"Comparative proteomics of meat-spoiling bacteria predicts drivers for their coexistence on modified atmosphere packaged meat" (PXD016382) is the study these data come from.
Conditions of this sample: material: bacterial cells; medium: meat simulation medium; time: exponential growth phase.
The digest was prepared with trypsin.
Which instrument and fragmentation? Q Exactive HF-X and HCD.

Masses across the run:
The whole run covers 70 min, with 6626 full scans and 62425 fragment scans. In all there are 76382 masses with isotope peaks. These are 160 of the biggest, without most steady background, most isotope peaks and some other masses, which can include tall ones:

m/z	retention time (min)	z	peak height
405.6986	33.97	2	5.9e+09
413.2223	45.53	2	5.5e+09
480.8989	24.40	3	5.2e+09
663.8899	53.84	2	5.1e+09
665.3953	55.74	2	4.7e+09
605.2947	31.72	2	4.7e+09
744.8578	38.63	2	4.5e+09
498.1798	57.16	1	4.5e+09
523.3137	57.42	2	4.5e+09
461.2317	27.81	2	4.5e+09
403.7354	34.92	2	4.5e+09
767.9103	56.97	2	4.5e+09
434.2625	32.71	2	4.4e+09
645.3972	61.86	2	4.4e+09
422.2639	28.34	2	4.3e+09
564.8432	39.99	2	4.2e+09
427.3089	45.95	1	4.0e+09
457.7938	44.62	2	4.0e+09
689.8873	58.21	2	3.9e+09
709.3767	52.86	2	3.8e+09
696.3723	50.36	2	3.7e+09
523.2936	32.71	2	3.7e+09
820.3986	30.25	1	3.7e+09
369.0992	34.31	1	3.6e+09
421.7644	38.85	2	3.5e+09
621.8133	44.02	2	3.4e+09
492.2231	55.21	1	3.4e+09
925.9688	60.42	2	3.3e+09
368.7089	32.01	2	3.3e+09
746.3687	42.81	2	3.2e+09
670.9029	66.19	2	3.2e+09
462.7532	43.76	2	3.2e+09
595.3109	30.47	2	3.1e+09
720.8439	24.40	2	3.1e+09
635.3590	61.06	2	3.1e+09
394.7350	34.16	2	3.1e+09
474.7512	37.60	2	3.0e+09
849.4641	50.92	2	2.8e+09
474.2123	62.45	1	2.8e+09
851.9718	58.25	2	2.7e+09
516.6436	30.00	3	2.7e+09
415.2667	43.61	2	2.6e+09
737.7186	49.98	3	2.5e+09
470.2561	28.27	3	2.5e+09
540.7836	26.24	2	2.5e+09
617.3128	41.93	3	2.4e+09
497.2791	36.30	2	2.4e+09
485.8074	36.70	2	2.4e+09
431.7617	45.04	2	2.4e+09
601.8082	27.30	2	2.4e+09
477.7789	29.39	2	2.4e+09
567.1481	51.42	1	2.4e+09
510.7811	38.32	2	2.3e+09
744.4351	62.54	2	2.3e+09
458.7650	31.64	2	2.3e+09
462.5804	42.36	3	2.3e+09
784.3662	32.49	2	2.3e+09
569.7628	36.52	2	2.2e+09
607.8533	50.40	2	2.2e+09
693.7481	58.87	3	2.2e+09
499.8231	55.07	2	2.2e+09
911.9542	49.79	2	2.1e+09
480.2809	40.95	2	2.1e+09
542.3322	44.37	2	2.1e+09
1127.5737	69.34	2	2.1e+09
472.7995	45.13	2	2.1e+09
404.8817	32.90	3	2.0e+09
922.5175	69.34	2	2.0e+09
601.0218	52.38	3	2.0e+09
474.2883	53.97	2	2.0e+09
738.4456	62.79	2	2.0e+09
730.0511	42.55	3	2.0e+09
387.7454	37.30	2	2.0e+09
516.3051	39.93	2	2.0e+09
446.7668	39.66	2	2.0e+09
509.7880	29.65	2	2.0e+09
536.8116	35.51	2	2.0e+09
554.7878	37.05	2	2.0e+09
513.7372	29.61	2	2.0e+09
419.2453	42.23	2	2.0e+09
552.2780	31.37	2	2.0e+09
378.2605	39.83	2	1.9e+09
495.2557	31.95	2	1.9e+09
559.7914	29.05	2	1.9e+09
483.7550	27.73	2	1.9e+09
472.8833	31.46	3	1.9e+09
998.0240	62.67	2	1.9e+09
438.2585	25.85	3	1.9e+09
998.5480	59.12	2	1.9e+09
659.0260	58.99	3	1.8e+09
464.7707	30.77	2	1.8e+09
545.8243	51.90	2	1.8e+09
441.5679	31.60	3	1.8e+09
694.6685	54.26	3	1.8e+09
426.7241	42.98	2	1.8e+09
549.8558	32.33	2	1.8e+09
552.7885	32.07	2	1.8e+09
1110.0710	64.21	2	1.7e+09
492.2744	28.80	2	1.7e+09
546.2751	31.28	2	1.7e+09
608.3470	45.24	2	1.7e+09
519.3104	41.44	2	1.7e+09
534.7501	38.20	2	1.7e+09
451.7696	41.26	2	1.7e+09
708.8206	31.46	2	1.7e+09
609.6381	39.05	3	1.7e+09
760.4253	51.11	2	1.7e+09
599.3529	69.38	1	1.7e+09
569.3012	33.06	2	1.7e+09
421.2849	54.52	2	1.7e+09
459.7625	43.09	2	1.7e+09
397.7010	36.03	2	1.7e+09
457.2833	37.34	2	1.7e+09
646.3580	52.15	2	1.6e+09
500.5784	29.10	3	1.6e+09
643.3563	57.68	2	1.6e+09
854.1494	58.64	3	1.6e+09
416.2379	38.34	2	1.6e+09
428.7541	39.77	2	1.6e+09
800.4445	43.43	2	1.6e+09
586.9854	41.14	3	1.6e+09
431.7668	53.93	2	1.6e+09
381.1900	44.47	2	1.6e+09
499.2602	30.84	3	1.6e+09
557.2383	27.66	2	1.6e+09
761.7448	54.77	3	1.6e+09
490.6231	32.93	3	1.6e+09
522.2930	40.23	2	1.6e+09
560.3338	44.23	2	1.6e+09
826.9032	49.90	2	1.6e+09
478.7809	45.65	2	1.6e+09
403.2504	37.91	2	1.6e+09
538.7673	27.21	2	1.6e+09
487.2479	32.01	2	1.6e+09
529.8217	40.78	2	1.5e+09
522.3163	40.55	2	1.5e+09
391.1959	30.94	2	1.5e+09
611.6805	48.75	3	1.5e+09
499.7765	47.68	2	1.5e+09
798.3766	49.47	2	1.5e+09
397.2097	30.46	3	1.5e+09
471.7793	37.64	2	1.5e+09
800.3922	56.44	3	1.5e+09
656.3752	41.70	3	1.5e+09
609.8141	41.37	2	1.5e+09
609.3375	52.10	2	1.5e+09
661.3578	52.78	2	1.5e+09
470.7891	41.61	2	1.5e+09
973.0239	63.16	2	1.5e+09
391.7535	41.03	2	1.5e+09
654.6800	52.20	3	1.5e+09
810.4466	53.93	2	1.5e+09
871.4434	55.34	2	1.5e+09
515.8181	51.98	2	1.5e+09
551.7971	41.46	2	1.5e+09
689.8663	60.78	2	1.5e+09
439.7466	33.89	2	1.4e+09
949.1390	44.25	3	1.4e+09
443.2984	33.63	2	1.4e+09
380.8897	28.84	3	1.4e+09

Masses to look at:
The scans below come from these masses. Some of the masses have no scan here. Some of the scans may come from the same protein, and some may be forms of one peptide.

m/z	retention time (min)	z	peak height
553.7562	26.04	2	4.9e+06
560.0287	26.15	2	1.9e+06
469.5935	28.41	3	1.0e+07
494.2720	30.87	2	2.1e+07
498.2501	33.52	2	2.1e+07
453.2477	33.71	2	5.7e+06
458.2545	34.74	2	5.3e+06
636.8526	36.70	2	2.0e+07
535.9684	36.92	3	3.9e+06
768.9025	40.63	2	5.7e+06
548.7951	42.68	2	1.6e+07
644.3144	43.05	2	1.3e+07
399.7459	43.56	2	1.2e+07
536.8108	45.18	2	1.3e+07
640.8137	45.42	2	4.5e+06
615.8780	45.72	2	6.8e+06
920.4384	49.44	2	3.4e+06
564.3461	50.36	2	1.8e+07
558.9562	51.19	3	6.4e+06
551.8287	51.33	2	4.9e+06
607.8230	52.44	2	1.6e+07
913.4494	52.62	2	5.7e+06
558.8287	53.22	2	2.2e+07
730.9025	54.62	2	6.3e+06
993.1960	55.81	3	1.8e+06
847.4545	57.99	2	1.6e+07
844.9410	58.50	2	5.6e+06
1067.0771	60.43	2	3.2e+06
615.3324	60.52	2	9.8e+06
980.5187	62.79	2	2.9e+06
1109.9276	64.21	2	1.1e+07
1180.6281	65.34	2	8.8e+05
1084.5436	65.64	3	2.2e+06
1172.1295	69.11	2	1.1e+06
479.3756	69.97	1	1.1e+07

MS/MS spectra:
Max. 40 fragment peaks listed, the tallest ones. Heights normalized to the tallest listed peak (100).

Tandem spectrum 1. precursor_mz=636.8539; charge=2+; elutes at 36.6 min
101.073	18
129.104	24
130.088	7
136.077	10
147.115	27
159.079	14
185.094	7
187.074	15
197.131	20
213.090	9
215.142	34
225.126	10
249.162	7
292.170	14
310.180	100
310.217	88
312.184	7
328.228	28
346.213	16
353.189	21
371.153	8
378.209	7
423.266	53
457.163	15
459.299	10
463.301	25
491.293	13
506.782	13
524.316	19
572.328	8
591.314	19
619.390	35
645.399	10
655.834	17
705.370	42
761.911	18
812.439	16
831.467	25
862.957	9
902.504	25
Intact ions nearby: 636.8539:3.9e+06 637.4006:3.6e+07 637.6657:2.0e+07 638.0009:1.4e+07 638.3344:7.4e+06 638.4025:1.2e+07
Sequence: ELQAGESVIAQK
Reliability: 0.99
Protein: TIGR00266 family protein (RAK27_00865, A0AAW9K1D8)
Peak annotations:
| m/z | ion |
|---|---|
| 101.073 | Q immonium |
| 129.104 | y1-H2O |
| 130.088 | y1-NH3 |
| 147.115 | y1 |
| 215.142 | a2 |
| 225.126 | b2-H2O |
| 346.213 | y3 |
| 353.189 | b3-H2O |
| 459.299 | y4 |
| 506.782 | y10-H2O^2 |
| 572.328 | y11^2 |
| 645.399 | y6 |
| 831.467 | y8 |
| 902.504 | y9 |

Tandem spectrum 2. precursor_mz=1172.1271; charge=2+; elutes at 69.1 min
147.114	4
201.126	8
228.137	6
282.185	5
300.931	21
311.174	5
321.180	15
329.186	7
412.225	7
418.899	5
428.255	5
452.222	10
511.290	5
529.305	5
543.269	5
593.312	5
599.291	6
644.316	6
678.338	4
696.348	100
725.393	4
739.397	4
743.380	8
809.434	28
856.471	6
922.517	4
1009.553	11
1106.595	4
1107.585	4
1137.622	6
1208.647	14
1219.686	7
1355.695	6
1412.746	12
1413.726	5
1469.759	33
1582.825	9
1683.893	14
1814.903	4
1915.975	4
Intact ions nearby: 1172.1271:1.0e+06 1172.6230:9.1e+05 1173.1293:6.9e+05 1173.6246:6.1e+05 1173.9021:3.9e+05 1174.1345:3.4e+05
Sequence: VTVQTMTLGGFAQSILPFMSSK
Reliability: 0.99
Protein: TIGR00266 family protein (RAK27_00865, A0AAW9K1D8)
Peak annotations:
| m/z | ion |
|---|---|
| 147.114 | y1 |
| 201.126 | b2 |
| 228.137 | int. VQ |
| 282.185 | b3-H2O |
| 311.174 | int. TVQ-H2O |
| 321.180 | y3 |
| 329.186 | int. TVQ |
| 428.255 | b4 |
| 452.222 | y4 |
| 511.290 | b5-H2O |
| 529.305 | b5 |
| 599.291 | y5 |
| 678.338 | y6-H2O |
| 696.348 | y6 |
| 743.380 | b7-H2O |
| 809.434 | y7 |
| 856.471 | b8-H2O |
| 922.517 | y8 |
| 1009.553 | y9 |
| 1137.622 | y10 |
| 1208.647 | y11 |
| 1412.746 | y13 |
| 1469.759 | y14 |
| 1683.893 | y16 |
| 1915.975 | y18 |

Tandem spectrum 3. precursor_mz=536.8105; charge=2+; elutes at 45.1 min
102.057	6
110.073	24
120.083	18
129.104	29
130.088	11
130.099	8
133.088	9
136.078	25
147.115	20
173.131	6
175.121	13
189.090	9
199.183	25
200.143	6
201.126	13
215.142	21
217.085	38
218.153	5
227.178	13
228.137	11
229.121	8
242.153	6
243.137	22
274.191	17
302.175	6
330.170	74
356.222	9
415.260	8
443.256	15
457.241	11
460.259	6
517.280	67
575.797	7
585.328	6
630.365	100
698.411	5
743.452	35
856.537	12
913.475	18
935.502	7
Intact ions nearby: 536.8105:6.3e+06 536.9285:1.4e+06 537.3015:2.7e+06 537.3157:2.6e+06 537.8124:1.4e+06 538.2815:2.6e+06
Sequence: TDLIIGGEVR
Reliability: 0.99
Protein: Isopentenyl-diphosphate delta-isomerase (fni, A0AAW9JZC8)
Peak annotations:
| m/z | ion |
|---|---|
| 102.057 | E immonium |
| 175.121 | y1 |
| 189.090 | a2 |
| 199.183 | int. LI-CO |
| 201.126 | int. DL-CO |
| 217.085 | b2 |
| 227.178 | int. LI |
| 228.137 | int. IGG |
| 229.121 | int. DL |
| 274.191 | y2 |
| 302.175 | a3 |
| 330.170 | b3 |
| 415.260 | a4 |
| 443.256 | b4 |
| 460.259 | y4 |
| 517.280 | y5 |
| 630.365 | y6 |
| 743.452 | y7 |
| 856.537 | y8 |

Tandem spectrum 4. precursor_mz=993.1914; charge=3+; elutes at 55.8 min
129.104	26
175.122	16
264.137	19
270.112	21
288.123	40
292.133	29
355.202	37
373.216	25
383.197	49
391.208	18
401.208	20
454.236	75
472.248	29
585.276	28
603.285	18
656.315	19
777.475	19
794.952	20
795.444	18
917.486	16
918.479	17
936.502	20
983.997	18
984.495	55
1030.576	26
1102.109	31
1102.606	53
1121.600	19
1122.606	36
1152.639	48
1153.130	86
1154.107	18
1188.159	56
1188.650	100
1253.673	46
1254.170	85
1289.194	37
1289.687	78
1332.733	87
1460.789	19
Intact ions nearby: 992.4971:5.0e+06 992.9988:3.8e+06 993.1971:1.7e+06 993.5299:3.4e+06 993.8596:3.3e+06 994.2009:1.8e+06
Sequence: ETGLAMATGSQSAAIKQPELTDTFQIIR
Reliability: 0.90
Protein: Isopentenyl-diphosphate delta-isomerase (fni, A0AAW9JZC8)
Peak annotations:
| m/z | ion |
|---|---|
| 175.122 | y1 |
| 270.112 | b3-H2O |
| 288.123 | b3 |
| 373.216 | a4 |
| 383.197 | b4-H2O |
| 401.208 | b4 |
| 454.236 | b5-H2O |
| 472.248 | b5 |
| 585.276 | b6-H2O |
| 603.285 | b6 |
| 656.315 | b7-H2O |
| 777.475 | y6 |
| 794.952 | y13^2 |
| 984.495 | b20-NH3^2 |
| 1102.109 | y20^2 |
| 1102.606 | y20^2 M+1 |
| 1152.639 | y21^2 |
| 1153.130 | y21^2 M+1 |
| 1188.159 | y22^2 |
| 1253.673 | y23^2 |
| 1254.170 | y23^2 M+1 |
| 1289.194 | y24^2 |
| 1289.687 | y24^2 M+1 |
| 1332.733 | y11 |
| 1460.789 | y12 |

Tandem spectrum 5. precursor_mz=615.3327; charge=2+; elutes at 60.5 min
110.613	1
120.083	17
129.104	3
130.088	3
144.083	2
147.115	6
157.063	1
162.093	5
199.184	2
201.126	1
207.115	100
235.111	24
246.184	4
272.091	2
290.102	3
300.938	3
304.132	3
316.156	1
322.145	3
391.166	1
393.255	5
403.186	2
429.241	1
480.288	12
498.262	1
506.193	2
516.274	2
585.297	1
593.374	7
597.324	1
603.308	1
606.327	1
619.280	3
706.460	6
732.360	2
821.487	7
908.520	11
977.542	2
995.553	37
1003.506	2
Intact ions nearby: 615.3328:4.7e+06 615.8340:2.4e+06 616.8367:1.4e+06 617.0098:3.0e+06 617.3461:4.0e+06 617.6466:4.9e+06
Sequence: SFSSDLLSFVK
Reliability: 0.99
Protein: YhgE/Pip domain-containing protein (RAK27_10525, A0AAW9JU87)
Peak annotations:
| m/z | ion |
|---|---|
| 120.083 | F immonium |
| 129.104 | y1-H2O |
| 130.088 | y1-NH3 |
| 147.115 | y1 |
| 201.126 | int. LS |
| 207.115 | a2 |
| 235.111 | b2 |
| 246.184 | y2 |
| 272.091 | int. SSD-H2O |
| 290.102 | int. SSD |
| 304.132 | b3-H2O |
| 316.156 | int. SDL |
| 322.145 | b3 |
| 391.166 | b4-H2O |
| 393.255 | y3 |
| 403.186 | int. SSDL |
| 429.241 | int. SDLL |
| 480.288 | y4 |
| 506.193 | b5-H2O |
| 593.374 | y5 |
| 606.327 | precursor-H2O^2 |
| 619.280 | b6-H2O |
| 706.460 | y6 |
| 732.360 | b7-H2O |
| 821.487 | y7 |
| 908.520 | y8 |
| 977.542 | y9-H2O |
| 995.553 | y9 |

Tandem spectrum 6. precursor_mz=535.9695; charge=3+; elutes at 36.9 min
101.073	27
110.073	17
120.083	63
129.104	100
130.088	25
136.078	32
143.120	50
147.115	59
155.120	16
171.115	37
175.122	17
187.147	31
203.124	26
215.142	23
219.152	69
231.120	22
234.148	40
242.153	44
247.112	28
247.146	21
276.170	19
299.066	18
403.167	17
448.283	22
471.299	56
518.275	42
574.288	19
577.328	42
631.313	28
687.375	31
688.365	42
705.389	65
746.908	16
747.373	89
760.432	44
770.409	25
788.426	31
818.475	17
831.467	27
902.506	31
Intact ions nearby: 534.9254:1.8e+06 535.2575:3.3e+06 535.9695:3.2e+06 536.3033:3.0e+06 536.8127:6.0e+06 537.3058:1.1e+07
Sequence: ITDKGATTLQETISK
Reliability: 0.99
Protein: YhgE/Pip domain-containing protein (RAK27_10525, A0AAW9JU87)
Peak annotations:
| m/z | ion |
|---|---|
| 101.073 | Q immonium |
| 129.104 | y1-H2O |
| 130.088 | y1-NH3 |
| 147.115 | y1 |
| 187.147 | a2 |
| 215.142 | b2 |
| 234.148 | y2 |
| 448.283 | y4 |
| 577.328 | y5 |
| 687.375 | b7 |
| 688.365 | y6-NH3 |
| 705.389 | y6 |
| 746.908 | y14^2 |
| 760.432 | a8 |
| 770.409 | b8-H2O |
| 788.426 | b8 |
| 818.475 | y7 |

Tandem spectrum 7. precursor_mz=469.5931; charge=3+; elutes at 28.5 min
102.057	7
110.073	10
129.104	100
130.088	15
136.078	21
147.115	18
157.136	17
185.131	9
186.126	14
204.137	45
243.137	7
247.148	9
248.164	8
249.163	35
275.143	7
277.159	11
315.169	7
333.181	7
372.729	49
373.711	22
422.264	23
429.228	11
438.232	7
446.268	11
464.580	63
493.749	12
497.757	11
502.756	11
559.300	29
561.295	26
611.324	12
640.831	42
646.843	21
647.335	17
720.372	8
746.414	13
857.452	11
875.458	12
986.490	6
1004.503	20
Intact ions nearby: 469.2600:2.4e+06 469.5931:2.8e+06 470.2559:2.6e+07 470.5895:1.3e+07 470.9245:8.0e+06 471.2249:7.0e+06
Sequence: LANLHHEETLTK as its M+1 isotope
Reliability: 0.90
Peak annotations:
| m/z | ion |
|---|---|
| 102.057 | E immonium |
| 110.073 | H immonium |
| 129.104 | y1-H2O |
| 130.088 | y1-NH3 |
| 147.115 | y1 |
| 157.136 | a2 |
| 185.131 | b2 |
| 248.164 | y2 |
| 429.228 | y7^2 |
| 497.757 | y8^2 |
| 611.324 | y10^2 |
| 646.843 | y11^2 |
| 857.452 | y7 |
Likely interfering peptide: KYIEEGKDLEGK (3+), giving y2 204.137, y3 333.181, y4 446.268, y5 561.295, y7 746.414, y8 875.458, y9 1004.503

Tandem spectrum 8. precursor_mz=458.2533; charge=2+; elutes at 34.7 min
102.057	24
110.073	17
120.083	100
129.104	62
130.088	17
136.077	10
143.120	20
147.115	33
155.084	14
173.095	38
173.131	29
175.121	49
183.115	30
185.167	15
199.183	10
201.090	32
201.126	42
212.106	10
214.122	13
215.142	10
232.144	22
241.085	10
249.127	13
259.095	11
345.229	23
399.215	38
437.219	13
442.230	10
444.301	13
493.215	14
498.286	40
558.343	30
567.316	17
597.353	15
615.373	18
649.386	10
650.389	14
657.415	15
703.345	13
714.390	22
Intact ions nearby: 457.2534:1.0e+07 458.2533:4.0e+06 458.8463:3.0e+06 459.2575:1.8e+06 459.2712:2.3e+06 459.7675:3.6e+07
Sequence: EEVNVIGR
Reliability: 0.99
Protein: Prenyltransferase (RAK27_00705, A0AAW9JU10)
Peak annotations:
| m/z | ion |
|---|---|
| 102.057 | a1 |
| 175.121 | y1 |
| 232.144 | y2 |
| 241.085 | b2-H2O |
| 259.095 | b2 |
| 345.229 | y3 |
| 444.301 | y4 |
| 558.343 | y5 |
| 657.415 | y6 |

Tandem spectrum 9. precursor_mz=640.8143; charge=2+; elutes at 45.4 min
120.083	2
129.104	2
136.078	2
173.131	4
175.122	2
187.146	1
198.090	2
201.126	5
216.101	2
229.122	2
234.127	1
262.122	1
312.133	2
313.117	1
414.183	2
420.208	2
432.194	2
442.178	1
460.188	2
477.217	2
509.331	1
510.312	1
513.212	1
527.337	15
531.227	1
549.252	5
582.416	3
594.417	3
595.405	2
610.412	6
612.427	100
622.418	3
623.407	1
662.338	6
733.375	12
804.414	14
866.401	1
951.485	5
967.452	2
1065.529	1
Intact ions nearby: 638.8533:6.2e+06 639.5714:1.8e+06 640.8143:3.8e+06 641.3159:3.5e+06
Sequence: GGTNFAAIENMR
Reliability: 0.99
Protein: Isopentenyl-diphosphate delta-isomerase (fni, A0AAW9JZC8)
Peak annotations:
| m/z | ion |
|---|---|
| 120.083 | F immonium |
| 175.122 | y1 |
| 198.090 | b3-H2O |
| 216.101 | b3 |
| 312.133 | b4-H2O |
| 313.117 | b4-NH3 |
| 420.208 | y3 |
| 460.188 | b5-NH3 |
| 477.217 | b5 |
| 531.227 | b6-NH3 |
| 549.252 | y4 |
| 662.338 | y5 |
| 733.375 | y6 |
| 804.414 | y7 |
| 951.485 | y8 |
| 1065.529 | y9 |

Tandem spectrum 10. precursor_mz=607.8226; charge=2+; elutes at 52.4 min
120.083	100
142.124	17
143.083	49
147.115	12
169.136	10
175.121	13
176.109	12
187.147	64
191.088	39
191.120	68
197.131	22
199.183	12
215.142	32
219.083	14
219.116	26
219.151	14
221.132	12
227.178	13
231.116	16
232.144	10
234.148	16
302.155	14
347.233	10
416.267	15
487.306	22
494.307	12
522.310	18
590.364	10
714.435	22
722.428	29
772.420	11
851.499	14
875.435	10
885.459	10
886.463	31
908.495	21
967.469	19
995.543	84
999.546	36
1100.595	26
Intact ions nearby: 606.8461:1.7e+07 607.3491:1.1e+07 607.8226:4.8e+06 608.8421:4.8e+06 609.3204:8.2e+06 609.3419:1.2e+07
Sequence: AFSGESLFLSR as its M+1 isotope
Reliability: 0.85
Protein: TIGR00266 family protein (RAK27_00865, A0AAW9K1D8)
Peak annotations:
| m/z | ion |
|---|---|
| 120.083 | F immonium |
| 175.121 | y1 |
| 191.120 | a2 |
| 219.116 | b2 |
| 522.310 | y4 |
| 722.428 | y6 |
| 908.495 | y8 |

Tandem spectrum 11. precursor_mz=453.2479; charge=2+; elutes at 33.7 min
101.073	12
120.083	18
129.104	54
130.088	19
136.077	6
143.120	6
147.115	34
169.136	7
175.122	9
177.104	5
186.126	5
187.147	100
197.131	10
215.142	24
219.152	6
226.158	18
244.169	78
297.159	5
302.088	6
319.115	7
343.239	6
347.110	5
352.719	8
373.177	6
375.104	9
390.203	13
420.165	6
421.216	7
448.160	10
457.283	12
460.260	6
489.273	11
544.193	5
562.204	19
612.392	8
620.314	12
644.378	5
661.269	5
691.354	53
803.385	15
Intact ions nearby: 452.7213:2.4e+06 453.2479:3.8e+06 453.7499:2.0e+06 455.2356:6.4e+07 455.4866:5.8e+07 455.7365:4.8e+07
Sequence: TLAMVNEK
Reliability: 0.99
Protein: YhgE/Pip domain-containing protein (RAK27_10525, A0AAW9JU87)
Peak annotations:
| m/z | ion |
|---|---|
| 129.104 | y1-H2O |
| 130.088 | y1-NH3 |
| 147.115 | y1 |
| 187.147 | a2 |
| 197.131 | b2-H2O |
| 215.142 | b2 |
| 373.177 | y3-NH3 |
| 390.203 | y3 |
| 489.273 | y4 |
| 620.314 | y5 |
| 691.354 | y6 |

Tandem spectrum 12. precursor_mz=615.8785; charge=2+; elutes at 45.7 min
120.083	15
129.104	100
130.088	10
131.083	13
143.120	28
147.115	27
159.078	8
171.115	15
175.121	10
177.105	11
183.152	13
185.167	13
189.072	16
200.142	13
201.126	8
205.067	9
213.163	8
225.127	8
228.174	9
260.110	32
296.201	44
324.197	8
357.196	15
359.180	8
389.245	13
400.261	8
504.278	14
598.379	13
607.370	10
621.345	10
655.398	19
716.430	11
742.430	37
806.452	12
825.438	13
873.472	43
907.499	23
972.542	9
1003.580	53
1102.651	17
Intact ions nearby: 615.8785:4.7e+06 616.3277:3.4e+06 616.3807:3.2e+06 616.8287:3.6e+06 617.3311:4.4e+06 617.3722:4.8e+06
Sequence: KVSSLVLDLEK
Reliability: 0.99
Protein: YhgE/Pip domain-containing protein (RAK27_10525, A0AAW9JU87)
Peak annotations:
| m/z | ion |
|---|---|
| 129.104 | y1-H2O |
| 130.088 | y1-NH3 |
| 147.115 | y1 |
| 228.174 | b2 |
| 389.245 | y3 |
| 504.278 | y4 |
| 607.370 | precursor-NH3^2 |
| 716.430 | y6 |
| 1003.580 | y9 |
| 1102.651 | y10 |
Likely interfering peptide: GMAVMSGPGLVGR (2+), giving y1 175.121, b2 189.072, b3 260.110, b4 359.180, y6 598.379, y7 655.398, y8 742.430, y9 873.472, y10 972.542

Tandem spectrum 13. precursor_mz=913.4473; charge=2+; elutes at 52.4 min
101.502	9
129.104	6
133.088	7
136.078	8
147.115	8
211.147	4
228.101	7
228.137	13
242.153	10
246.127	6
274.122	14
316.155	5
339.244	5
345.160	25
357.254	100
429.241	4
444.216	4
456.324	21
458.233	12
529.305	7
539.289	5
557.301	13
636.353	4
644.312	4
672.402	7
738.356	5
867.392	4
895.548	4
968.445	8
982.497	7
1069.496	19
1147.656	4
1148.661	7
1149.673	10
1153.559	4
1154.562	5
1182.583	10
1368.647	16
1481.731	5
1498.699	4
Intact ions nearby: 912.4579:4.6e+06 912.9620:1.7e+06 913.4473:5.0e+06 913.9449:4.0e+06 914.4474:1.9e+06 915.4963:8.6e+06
Sequence: SWALGEITTETTSGGGMK
Reliability: 0.99
Protein: TIGR00266 family protein (RAK27_00865, A0AAW9K1D8)
Peak annotations:
| m/z | ion |
|---|---|
| 129.104 | y1-H2O |
| 147.115 | y1 |
| 242.153 | int. ALG |
| 246.127 | a2 |
| 274.122 | b2 |
| 345.160 | b3 |
| 644.312 | b6 |
| 738.356 | y8 |
| 867.392 | y9 |
| 968.445 | y10 |
| 1069.496 | y11 |
| 1182.583 | y12 |
| 1368.647 | y14 |
| 1481.731 | y15 |

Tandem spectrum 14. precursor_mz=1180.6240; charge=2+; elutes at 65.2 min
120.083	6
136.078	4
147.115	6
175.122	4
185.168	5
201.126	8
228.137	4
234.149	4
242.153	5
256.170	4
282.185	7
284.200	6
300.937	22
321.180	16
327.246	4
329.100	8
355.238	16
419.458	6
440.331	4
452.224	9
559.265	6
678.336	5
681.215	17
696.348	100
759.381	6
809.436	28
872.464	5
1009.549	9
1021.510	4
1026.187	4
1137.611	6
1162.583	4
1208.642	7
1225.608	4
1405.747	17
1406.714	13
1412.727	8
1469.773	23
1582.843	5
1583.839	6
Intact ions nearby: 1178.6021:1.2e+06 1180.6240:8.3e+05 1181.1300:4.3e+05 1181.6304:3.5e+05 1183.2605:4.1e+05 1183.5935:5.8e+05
Sequence: VTVQTM(+15.99)TLGGFAQSILPFMSSK as its M+1 isotope
Reliability: 0.99
Protein: TIGR00266 family protein (RAK27_00865, A0AAW9K1D8)
Peak annotations:
| m/z | ion |
|---|---|
| 120.083 | F immonium |
| 147.115 | y1 |
| 201.126 | b2 |
| 228.137 | int. VQ |
| 234.149 | y2 |
| 282.185 | b3-H2O |
| 321.180 | y3 |
| 452.224 | y4 |
| 678.336 | y6-H2O |
| 696.348 | y6 |
| 759.381 | b7-H2O |
| 809.436 | y7 |
| 872.464 | b8-H2O |
| 1009.549 | y9 |
| 1021.510 | y19-H2O^2 |
| 1137.611 | y10 |
| 1208.642 | y11 |
| 1412.727 | y13 |
| 1469.773 | y14 |
| 1582.843 | y15 |
| 1583.839 | y15 M+1 |

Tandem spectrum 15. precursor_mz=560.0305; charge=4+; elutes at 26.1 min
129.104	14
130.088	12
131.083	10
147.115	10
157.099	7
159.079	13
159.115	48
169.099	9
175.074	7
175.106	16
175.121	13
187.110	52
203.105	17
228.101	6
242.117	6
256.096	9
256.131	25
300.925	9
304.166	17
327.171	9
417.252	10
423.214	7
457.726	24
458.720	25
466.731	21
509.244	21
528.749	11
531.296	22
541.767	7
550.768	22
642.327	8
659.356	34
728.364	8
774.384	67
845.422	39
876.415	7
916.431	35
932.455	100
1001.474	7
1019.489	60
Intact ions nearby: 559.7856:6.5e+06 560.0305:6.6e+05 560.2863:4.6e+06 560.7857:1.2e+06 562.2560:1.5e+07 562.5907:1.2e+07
Sequence: unassigned

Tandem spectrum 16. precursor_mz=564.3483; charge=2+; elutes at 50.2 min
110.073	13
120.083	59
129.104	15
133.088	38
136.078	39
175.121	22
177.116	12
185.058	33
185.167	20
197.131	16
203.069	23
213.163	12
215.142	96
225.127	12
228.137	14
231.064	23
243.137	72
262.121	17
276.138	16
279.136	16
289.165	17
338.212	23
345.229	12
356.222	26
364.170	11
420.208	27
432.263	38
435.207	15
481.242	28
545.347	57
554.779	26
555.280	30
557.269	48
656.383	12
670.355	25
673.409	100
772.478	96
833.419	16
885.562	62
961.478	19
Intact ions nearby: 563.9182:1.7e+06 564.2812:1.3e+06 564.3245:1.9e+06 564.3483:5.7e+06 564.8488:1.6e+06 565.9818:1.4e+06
Sequence: EIIVQLSAVR
Reliability: 0.99
Protein: Metal-sensitive transcriptional regulator (RAK27_05860, A0AAW9K4J5)
Peak annotations:
| m/z | ion |
|---|---|
| 175.121 | y1 |
| 185.167 | int. IV-CO |
| 213.163 | int. IV |
| 215.142 | a2 |
| 225.127 | b2-H2O |
| 228.137 | int. VQ |
| 243.137 | b2 |
| 338.212 | b3-H2O |
| 345.229 | y3 |
| 356.222 | b3 |
| 432.263 | y4 |
| 545.347 | y5 |
| 656.383 | y6-NH3 |
| 673.409 | y6 |
| 772.478 | y7 |
| 885.562 | y8 |

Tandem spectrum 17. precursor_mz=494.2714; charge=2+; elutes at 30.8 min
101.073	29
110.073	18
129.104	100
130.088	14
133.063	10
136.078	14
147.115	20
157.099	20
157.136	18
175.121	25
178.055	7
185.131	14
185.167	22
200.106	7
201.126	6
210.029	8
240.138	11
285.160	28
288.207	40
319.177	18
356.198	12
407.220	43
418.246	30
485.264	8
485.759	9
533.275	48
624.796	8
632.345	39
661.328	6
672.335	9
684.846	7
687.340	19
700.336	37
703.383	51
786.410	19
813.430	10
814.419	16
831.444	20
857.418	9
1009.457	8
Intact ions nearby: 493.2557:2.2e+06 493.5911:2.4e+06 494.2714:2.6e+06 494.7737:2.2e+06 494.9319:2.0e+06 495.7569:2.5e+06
Sequence: GVQAVDVSGR
Reliability: 0.99
Protein: Isopentenyl-diphosphate delta-isomerase (fni, A0AAW9JZC8)
Peak annotations:
| m/z | ion |
|---|---|
| 101.073 | Q immonium |
| 129.104 | a2 |
| 157.099 | b2 |
| 175.121 | y1 |
| 200.106 | int. QA |
| 285.160 | b3 |
| 319.177 | y3 |
| 356.198 | b4 |
| 407.220 | y8-H2O^2 |
| 418.246 | y4 |
| 485.264 | precursor-H2O^2 |
| 485.759 | precursor-NH3^2 |
| 533.275 | y5 |
| 632.345 | y6 |
| 703.383 | y7 |
| 813.430 | y8-H2O |
| 814.419 | y8-NH3 |
| 831.444 | y8 |

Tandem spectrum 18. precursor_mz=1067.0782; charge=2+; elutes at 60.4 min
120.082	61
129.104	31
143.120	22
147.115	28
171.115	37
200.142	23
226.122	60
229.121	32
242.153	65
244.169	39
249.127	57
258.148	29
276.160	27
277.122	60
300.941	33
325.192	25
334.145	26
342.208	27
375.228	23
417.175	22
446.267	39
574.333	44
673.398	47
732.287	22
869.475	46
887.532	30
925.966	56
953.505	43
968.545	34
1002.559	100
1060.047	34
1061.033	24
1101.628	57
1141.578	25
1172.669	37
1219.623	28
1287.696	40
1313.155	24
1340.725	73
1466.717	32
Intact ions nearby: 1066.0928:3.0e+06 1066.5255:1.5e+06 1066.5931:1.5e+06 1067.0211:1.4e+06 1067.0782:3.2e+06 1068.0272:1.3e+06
Sequence: NLPQIDTYTQEILDLQTK
Reliability: 0.60
Protein: YhgE/Pip domain-containing protein (RAK27_10525, A0AAW9JU87), if the peptide is right
Peak annotations:
| m/z | ion |
|---|---|
| 147.115 | y1 |
| 200.142 | a2 |
| 325.192 | b3 |
| 953.505 | y16^2 |

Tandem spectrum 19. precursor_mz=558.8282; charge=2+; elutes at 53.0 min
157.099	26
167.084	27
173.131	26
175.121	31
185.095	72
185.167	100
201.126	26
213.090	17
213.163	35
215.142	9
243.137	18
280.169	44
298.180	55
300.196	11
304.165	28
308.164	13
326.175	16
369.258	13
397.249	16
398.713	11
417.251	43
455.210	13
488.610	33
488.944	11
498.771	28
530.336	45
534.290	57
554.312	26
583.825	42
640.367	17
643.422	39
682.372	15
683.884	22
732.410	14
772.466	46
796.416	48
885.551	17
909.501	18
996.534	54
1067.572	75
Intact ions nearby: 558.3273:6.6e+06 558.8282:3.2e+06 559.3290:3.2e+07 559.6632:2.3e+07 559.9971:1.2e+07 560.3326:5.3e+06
Sequence: ETIELLIER as its M+1 isotope
Reliability: 0.99
Protein: Isopentenyl-diphosphate delta-isomerase (fni, A0AAW9JZC8)
Peak annotations:
| m/z | ion |
|---|---|
| 175.121 | y1 |
| 213.090 | b2-H2O |
| 304.165 | y2 |
| 326.175 | b3-H2O |
| 417.251 | y3 |
| 530.336 | y4 |
| 643.422 | y5 |
| 772.466 | y6 |
| 885.551 | y7 |

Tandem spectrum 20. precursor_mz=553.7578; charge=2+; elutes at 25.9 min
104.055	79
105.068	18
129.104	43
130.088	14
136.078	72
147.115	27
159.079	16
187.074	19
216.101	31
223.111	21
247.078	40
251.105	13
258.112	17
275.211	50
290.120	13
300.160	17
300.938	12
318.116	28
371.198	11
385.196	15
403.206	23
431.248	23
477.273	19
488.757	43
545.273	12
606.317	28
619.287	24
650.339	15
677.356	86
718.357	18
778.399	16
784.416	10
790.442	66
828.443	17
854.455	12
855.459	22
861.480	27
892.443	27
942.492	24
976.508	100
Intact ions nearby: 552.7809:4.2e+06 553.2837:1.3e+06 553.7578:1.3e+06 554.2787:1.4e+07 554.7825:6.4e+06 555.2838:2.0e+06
Sequence: GEAMVSENGGR
Reliability: 0.99
Protein: TIGR00266 family protein (RAK27_00865, A0AAW9K1D8)
Peak annotations:
| m/z | ion |
|---|---|
| 104.055 | M immonium |
| 159.079 | a2 |
| 187.074 | b2 |
| 258.112 | b3 |
| 385.196 | y4-H2O |
| 403.206 | y4 |
| 619.287 | y6 |
| 718.357 | y7 |

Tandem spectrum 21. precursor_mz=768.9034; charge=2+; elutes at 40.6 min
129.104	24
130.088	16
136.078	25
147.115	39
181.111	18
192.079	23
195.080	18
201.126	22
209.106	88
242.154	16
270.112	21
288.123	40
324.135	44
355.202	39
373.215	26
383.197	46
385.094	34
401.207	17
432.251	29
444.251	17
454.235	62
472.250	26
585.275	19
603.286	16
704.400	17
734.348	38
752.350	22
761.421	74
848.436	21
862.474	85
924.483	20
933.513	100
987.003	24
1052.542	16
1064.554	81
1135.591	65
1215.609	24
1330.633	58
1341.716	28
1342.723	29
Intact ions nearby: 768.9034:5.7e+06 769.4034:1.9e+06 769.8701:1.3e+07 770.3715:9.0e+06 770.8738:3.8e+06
Sequence: ETGLAMATGSQSAAIK as its M+1 isotope
Reliability: 0.99
Protein: Isopentenyl-diphosphate delta-isomerase (fni, A0AAW9JZC8)
Peak annotations:
| m/z | ion |
|---|---|
| 129.104 | y1-H2O |
| 130.088 | y1-NH3 |
| 147.115 | y1 |
| 242.154 | int. GLA |
| 270.112 | b3-H2O |
| 288.123 | b3 |
| 373.215 | a4 |
| 383.197 | b4-H2O |
| 401.207 | b4 |
| 444.251 | a5 |
| 454.235 | b5-H2O |
| 472.250 | b5 |
| 585.275 | b6-H2O |
| 603.286 | b6 |
| 704.400 | y7 |
| 761.421 | y8 |
| 862.474 | y9 |
| 933.513 | y10 |
| 1064.554 | y11 |
| 1135.591 | y12 |

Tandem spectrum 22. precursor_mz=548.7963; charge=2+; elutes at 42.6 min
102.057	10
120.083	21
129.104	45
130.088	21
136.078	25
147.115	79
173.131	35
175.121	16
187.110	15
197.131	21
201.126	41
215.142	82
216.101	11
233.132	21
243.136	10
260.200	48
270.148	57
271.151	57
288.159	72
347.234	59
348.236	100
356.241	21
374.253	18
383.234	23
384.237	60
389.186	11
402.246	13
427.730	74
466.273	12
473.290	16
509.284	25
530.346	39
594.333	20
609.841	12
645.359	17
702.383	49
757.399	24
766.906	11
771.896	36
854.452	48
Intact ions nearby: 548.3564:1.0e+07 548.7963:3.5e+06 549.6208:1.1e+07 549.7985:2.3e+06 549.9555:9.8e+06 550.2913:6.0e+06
Sequence: EIPYQTFAK
Reliability: 0.95
Protein: Isopentenyl-diphosphate delta-isomerase (fni, A0AAW9JZC8)
Peak annotations:
| m/z | ion |
|---|---|
| 102.057 | a1 |
| 120.083 | F immonium |
| 129.104 | y1-H2O |
| 130.088 | y1-NH3 |
| 136.078 | Y immonium |
| 147.115 | y1 |
| 201.126 | y2-NH3 |
| 215.142 | a2 |
| 243.136 | b2 |
| 389.186 | int. PYQ |
| 427.730 | y7^2 |
| 466.273 | y4 |
| 594.333 | y5 |
| 757.399 | y6 |
| 854.452 | y7 |

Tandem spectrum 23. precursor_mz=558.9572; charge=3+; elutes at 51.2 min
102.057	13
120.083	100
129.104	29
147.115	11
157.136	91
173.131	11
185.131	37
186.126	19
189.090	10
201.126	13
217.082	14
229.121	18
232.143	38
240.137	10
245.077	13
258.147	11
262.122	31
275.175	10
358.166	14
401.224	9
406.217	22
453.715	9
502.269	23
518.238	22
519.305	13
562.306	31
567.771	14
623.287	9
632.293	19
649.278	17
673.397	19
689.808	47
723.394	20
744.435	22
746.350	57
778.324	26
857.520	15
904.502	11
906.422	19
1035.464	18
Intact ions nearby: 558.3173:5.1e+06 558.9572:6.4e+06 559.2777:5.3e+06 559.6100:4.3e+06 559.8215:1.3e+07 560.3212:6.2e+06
Sequence: KGTAGFFGGEGFIMQK
Reliability: 0.90
Protein: TIGR00266 family protein (RAK27_00865, A0AAW9K1D8)
Peak annotations:
| m/z | ion |
|---|---|
| 102.057 | E immonium |
| 120.083 | F immonium |
| 129.104 | y1-H2O |
| 147.115 | y1 |
| 186.126 | b2 |
| 258.147 | y2-NH3 |
| 262.122 | int. FGG |
| 275.175 | y2 |
| 406.217 | y3 |
| 519.305 | y4 |
| 562.306 | b6 |
| 723.394 | y6 |

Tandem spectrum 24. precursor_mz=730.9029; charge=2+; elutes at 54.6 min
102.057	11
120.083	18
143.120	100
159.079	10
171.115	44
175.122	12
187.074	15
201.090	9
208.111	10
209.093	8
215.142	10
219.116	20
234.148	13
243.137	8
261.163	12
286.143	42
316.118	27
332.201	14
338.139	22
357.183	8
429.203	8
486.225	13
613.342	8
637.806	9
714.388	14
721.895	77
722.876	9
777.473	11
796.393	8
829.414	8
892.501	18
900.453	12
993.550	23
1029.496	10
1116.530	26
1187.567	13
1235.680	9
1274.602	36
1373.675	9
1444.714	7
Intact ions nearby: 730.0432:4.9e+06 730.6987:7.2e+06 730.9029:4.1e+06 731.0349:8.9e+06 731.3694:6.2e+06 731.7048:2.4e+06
Sequence: QPELTDTFQIIR
Reliability: 0.90
Protein: Isopentenyl-diphosphate delta-isomerase (fni, A0AAW9JZC8)
Peak annotations:
| m/z | ion |
|---|---|
| 102.057 | E immonium |
| 120.083 | F immonium |
| 175.122 | y1 |
| 208.111 | b2-H2O |
| 209.093 | b2-NH3 |
| 338.139 | b3-NH3 |
| 721.895 | precursor-H2O^2 |
| 777.473 | y6 |
| 892.501 | y7 |
| 993.550 | y8 |
| 1235.680 | y10 |

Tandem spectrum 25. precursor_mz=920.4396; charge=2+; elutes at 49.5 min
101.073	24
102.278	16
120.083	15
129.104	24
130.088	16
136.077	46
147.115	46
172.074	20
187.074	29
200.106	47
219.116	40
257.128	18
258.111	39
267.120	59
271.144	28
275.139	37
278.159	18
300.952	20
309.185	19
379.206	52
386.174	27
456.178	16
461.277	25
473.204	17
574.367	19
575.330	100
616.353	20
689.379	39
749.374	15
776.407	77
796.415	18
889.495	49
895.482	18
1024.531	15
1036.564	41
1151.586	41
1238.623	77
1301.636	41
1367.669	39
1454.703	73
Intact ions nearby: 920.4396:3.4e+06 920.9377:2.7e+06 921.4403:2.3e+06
Sequence: ADAQSESDFLSNPVTMK
Reliability: 0.99
Protein: YhgE/Pip domain-containing protein (RAK27_10525, A0AAW9JU87)
Peak annotations:
| m/z | ion |
|---|---|
| 101.073 | Q immonium |
| 120.083 | F immonium |
| 129.104 | y1-H2O |
| 130.088 | y1-NH3 |
| 147.115 | y1 |
| 187.074 | b2 |
| 200.106 | int. AQ |
| 258.111 | b3 |
| 278.159 | y2 |
| 379.206 | y3 |
| 386.174 | b4 |
| 456.178 | b5-NH3 |
| 473.204 | b5 |
| 575.330 | y5 |
| 689.379 | y6 |
| 776.407 | y7 |
| 889.495 | y8 |
| 1036.564 | y9 |
| 1151.586 | y10 |
| 1238.623 | y11 |
| 1367.669 | y12 |
| 1454.703 | y13 |

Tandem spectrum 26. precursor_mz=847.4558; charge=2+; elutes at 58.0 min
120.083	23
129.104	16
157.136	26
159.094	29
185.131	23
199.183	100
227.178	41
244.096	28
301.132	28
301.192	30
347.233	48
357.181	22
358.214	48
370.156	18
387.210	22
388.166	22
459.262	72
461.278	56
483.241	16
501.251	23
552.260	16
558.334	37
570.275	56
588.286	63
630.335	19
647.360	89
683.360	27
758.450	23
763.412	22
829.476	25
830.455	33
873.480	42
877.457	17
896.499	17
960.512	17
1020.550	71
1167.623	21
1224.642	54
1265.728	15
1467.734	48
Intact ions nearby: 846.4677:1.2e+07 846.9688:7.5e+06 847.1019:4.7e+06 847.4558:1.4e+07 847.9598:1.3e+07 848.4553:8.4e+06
Sequence: LLGGEGFFDTVVTGPGK
Reliability: 0.99
Protein: TIGR00266 family protein (RAK27_00865, A0AAW9K1D8)
Peak annotations:
| m/z | ion |
|---|---|
| 120.083 | F immonium |
| 129.104 | y1-H2O |
| 199.183 | a2 |
| 227.178 | b2 |
| 244.096 | int. GGE |
| 301.192 | y3 |
| 357.181 | int. LGGE |
| 358.214 | y4 |
| 459.262 | y5 |
| 558.334 | y6 |
| 758.450 | y8 |
| 873.480 | y9 |
| 1020.550 | y10 |
| 1167.623 | y11 |
| 1224.642 | y12 |
| 1467.734 | y15 |

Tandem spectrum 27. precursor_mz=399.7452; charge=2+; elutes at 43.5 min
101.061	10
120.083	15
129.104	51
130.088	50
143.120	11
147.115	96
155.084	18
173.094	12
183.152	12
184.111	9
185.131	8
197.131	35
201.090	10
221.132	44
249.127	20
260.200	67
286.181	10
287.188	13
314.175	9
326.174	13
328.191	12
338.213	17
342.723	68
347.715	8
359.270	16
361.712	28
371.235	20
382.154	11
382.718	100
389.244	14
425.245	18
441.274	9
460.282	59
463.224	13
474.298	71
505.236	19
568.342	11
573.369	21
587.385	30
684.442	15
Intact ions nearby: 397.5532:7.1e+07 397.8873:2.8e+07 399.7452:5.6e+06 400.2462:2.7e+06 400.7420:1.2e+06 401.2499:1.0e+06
Sequence: NPLDVIK
Reliability: 0.99
Protein: Isopentenyl-diphosphate delta-isomerase (fni, A0AAW9JZC8)
Peak annotations:
| m/z | ion |
|---|---|
| 129.104 | y1-H2O |
| 130.088 | y1-NH3 |
| 147.115 | y1 |
| 184.111 | a2 |
| 260.200 | y2 |
| 326.174 | int. PLD |
| 328.191 | int. LDV |
| 342.723 | y6^2 |
| 359.270 | y3 |
| 425.245 | int. PLDV |
| 441.274 | int. LDVI |
| 474.298 | y4 |
| 587.385 | y5 |
| 684.442 | y6 |

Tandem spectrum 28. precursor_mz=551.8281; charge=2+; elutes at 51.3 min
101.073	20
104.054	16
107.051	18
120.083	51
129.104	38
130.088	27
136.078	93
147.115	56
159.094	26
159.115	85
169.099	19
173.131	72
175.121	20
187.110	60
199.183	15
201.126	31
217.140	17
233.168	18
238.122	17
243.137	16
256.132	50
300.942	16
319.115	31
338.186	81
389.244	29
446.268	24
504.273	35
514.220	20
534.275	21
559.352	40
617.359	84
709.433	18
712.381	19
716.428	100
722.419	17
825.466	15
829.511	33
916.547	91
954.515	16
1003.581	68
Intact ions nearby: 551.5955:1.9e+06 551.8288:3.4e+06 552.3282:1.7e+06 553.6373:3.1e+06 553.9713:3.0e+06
Compared with scan 12, this peptide measures about 128.10 Da lighter. Recurring here: that scan's y1, y3, y4, y6 and y9.
Sequence: VSSLVLDLEK
Reliability: 0.99
Protein: YhgE/Pip domain-containing protein (RAK27_10525, A0AAW9JU87)
Peak annotations:
| m/z | ion |
|---|---|
| 129.104 | y1-H2O |
| 130.088 | y1-NH3 |
| 147.115 | y1 |
| 159.115 | a2 |
| 169.099 | b2-H2O |
| 173.131 | int. SL-CO |
| 187.110 | b2 |
| 201.126 | int. SL |
| 243.137 | int. LE |
| 256.132 | b3-H2O |
| 389.244 | y3 |
| 504.273 | y4 |
| 617.359 | y5 |
| 716.428 | y6 |
| 829.511 | y7 |
| 916.547 | y8 |
| 1003.581 | y9 |

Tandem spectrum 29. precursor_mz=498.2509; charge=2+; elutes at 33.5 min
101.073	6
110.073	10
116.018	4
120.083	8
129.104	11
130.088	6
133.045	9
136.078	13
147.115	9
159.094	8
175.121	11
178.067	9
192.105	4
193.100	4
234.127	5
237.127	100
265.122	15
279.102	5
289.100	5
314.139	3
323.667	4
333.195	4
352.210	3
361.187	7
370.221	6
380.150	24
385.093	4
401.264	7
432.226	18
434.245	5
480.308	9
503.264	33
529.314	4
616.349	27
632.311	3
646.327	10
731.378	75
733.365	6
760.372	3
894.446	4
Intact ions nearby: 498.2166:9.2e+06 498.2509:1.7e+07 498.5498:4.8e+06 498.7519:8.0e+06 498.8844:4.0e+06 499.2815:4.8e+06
Sequence: TYDLAAGER
Reliability: 0.99
Protein: TIGR00266 family protein (RAK27_00865, A0AAW9K1D8)
Peak annotations:
| m/z | ion |
|---|---|
| 136.078 | Y immonium |
| 175.121 | y1 |
| 237.127 | a2 |
| 265.122 | b2 |
| 279.102 | int. YD |
| 361.187 | y3 |
| 380.150 | b3 |
| 432.226 | y4 |
| 503.264 | y5 |
| 616.349 | y6 |
| 731.378 | y7 |
| 894.446 | y8 |

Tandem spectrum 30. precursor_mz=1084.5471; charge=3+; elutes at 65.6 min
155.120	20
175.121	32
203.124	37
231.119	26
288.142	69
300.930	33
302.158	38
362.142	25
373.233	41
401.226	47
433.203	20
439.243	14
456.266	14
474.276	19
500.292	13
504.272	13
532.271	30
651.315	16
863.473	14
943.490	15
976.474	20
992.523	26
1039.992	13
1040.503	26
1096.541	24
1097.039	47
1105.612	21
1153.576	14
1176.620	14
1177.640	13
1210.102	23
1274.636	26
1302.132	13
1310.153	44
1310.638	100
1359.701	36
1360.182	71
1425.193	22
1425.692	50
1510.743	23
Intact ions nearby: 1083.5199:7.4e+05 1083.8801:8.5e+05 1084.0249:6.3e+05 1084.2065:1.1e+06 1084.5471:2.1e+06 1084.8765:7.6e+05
Sequence: VMGLMVAENLIQSIEYENGTNPEKDEAVR as its M+2 isotope
Reliability: 0.50
Other contenders: VMGLMVAENLIQSIEYEN(+0.98)GTNPEKDEAVR as its M+1 isotope (prob. 0.30); VMGLMVAENLIQSIEYENGTN(+0.98)PEKDEAVR as its M+1 isotope (prob. 0.05)
The extra dalton could be deamidation or an isotope peak.
Protein: Metal-sensitive transcriptional regulator (RAK27_05860, A0AAW9K4J5)
Peak annotations, assuming the first:
| m/z | ion |
|---|---|
| 175.121 | y1 |
| 203.124 | a2 |
| 231.119 | b2 |
| 288.142 | b3 |
| 302.158 | int. MGL |
| 373.233 | a4 |
| 401.226 | b4 |
| 456.266 | y4-H2O |
| 474.276 | y4 |
| 504.272 | a5 |
| 532.271 | b5 |
| 943.490 | y8 |
| 1039.992 | y18^2 |
| 1040.503 | y9-NH3 |
| 1096.541 | y19^2 |
| 1097.039 | y19^2 M+1 |
| 1210.102 | y21^2 |
| 1274.636 | y22^2 |
| 1310.153 | y23^2 |
| 1359.701 | y24^2 |
| 1425.193 | y25^2 |
| 1425.692 | y25^2 M+1 |

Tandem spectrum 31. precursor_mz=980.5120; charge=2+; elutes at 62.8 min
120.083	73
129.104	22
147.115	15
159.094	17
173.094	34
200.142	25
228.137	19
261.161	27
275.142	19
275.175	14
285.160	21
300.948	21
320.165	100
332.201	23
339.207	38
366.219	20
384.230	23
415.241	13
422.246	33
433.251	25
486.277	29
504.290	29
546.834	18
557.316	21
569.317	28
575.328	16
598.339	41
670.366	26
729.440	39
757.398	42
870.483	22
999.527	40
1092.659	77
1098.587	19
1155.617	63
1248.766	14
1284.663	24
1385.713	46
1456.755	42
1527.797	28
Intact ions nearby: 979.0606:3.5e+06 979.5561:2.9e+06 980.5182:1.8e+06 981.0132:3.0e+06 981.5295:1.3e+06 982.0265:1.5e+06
Sequence: TAFLAATEGVELSTFFQK
Reliability: 0.90
Protein: TIGR00266 family protein (RAK27_00865, A0AAW9K1D8)
Peak annotations:
| m/z | ion |
|---|---|
| 120.083 | F immonium |
| 129.104 | y1-H2O |
| 147.115 | y1 |
| 173.094 | b2 |
| 261.161 | int. FL |
| 275.175 | y2 |
| 320.165 | b3 |
| 332.201 | int. AFL |
| 415.241 | b4-H2O |
| 422.246 | y3 |
| 433.251 | b4 |
| 486.277 | b5-H2O |
| 504.290 | b5 |
| 557.316 | b6-H2O |
| 569.317 | y4 |
| 575.328 | b6 |
| 670.366 | y5 |
| 757.398 | y6 |
| 870.483 | y7 |
| 999.527 | y8 |
| 1155.617 | y10 |
| 1284.663 | y11 |
| 1385.713 | y12 |
| 1456.755 | y13 |
| 1527.797 | y14 |

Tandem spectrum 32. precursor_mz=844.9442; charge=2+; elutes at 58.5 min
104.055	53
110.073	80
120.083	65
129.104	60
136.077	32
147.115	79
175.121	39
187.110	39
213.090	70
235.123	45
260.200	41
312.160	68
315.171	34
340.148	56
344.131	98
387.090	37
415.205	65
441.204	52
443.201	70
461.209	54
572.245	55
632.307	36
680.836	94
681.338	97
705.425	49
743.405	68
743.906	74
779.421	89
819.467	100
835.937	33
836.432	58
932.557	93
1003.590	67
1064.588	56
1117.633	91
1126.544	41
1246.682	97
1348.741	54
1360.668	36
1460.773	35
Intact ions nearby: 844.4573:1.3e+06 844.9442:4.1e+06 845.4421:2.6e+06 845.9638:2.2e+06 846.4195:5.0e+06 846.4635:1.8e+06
Sequence: MPDVENALNSASSLIK
Reliability: 0.99
Protein: YhgE/Pip domain-containing protein (RAK27_10525, A0AAW9JU87)
Peak annotations:
| m/z | ion |
|---|---|
| 104.055 | M immonium |
| 129.104 | y1-H2O |
| 147.115 | y1 |
| 213.090 | int. PD |
| 260.200 | y2 |
| 312.160 | int. PDV |
| 315.171 | int. LNS |
| 344.131 | b3 |
| 415.205 | a4 |
| 441.204 | int. PDVE |
| 443.201 | b4 |
| 572.245 | b5 |
| 705.425 | y7 |
| 779.421 | y15^2 |
| 819.467 | y8 |
| 835.937 | precursor-H2O^2 |
| 836.432 | precursor-NH3^2 |
| 932.557 | y9 |
| 1003.590 | y10 |
| 1117.633 | y11 |
| 1246.682 | y12 |
| 1460.773 | y14 |

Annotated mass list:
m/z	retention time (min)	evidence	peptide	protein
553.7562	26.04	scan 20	GEAMVSENGGR	TIGR00266 family protein (A0AAW9K1D8)
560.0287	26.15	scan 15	unknown	-
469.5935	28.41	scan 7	LANLHHEETLTK as its M+1 isotope	-
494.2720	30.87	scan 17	GVQAVDVSGR	fni
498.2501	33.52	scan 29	TYDLAAGER	TIGR00266 family protein (A0AAW9K1D8)
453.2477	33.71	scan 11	TLAMVNEK	YhgE/Pip domain-containing protein (A0AAW9JU87)
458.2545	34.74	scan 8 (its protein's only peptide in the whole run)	EEVNVIGR	Prenyltransferase (A0AAW9JU10) (rests on one peptide)
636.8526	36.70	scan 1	ELQAGESVIAQK	TIGR00266 family protein (A0AAW9K1D8)
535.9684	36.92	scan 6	ITDKGATTLQETISK	YhgE/Pip domain-containing protein (A0AAW9JU87)
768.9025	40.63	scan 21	ETGLAMATGSQSAAIK as its M+1 isotope	fni
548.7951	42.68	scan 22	EIPYQTFAK	fni
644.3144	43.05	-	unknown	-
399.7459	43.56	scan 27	NPLDVIK	fni
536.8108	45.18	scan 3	TDLIIGGEVR	fni
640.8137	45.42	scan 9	GGTNFAAIENMR	fni
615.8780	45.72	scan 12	KVSSLVLDLEK	YhgE/Pip domain-containing protein (A0AAW9JU87)
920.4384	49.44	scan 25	ADAQSESDFLSNPVTMK	YhgE/Pip domain-containing protein (A0AAW9JU87)
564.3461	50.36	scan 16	EIIVQLSAVR	Metal-sensitive transcriptional regulator (A0AAW9K4J5)
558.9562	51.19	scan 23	KGTAGFFGGEGFIMQK	TIGR00266 family protein (A0AAW9K1D8)
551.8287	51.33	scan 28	VSSLVLDLEK	YhgE/Pip domain-containing protein (A0AAW9JU87)
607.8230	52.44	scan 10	AFSGESLFLSR as its M+1 isotope	TIGR00266 family protein (A0AAW9K1D8)
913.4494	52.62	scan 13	SWALGEITTETTSGGGMK	TIGR00266 family protein (A0AAW9K1D8)
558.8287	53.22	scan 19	ETIELLIER as its M+1 isotope	fni
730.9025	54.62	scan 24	QPELTDTFQIIR	fni
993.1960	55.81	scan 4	ETGLAMATGSQSAAIKQPELTDTFQIIR	fni
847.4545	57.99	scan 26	LLGGEGFFDTVVTGPGK	TIGR00266 family protein (A0AAW9K1D8)
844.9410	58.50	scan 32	MPDVENALNSASSLIK	YhgE/Pip domain-containing protein (A0AAW9JU87)
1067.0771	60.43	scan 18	NLPQIDTYTQEILDLQTK (uncertain)	YhgE/Pip domain-containing protein (A0AAW9JU87), if the peptide is right
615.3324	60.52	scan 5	SFSSDLLSFVK	YhgE/Pip domain-containing protein (A0AAW9JU87)
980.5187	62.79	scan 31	TAFLAATEGVELSTFFQK	TIGR00266 family protein (A0AAW9K1D8)
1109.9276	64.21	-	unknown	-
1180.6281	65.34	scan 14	VTVQTM(+15.99)TLGGFAQSILPFMSSK as its M+1 isotope	TIGR00266 family protein (A0AAW9K1D8)
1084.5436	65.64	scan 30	VMGLMVAENLIQSIEYENGTNPEKDEAVR as its M+2 isotope (uncertain)	Metal-sensitive transcriptional regulator (A0AAW9K4J5)
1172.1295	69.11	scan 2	VTVQTMTLGGFAQSILPFMSSK	TIGR00266 family protein (A0AAW9K1D8)
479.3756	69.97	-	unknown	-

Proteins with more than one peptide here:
- Scans 1, 2, 10, 13, 14, 20, 23, 26, 29 and 31: 9 peptides of TIGR00266 family protein (RAK27_00865, A0AAW9K1D8). These scans cover residues 20-48, 54-64, 87-132, 149-157 and 186-224 of its 224 residues.
- Scans 3, 4, 9, 17, 19, 21, 22, 24 and 27: 9 peptides of Isopentenyl-diphosphate delta-isomerase (fni, A0AAW9JZC8). These scans cover residues 84-111, 193-223, 263-269, 325-334 and 341-349 of its 354 residues.
- Scans 5, 6, 11, 12, 25, 28 and 32: 7 peptides of YhgE/Pip domain-containing protein (RAK27_10525, A0AAW9JU87). These scans cover residues 119-129, 152-166, 196-206, 611-634 and 669-685 of its 900 residues. Scan 18 may belong here too.
- Scans 16 and 30: 2 peptides of Metal-sensitive transcriptional regulator (RAK27_05860, A0AAW9K4J5). These scans cover residues 33-42 and 48-76 of its 86 residues.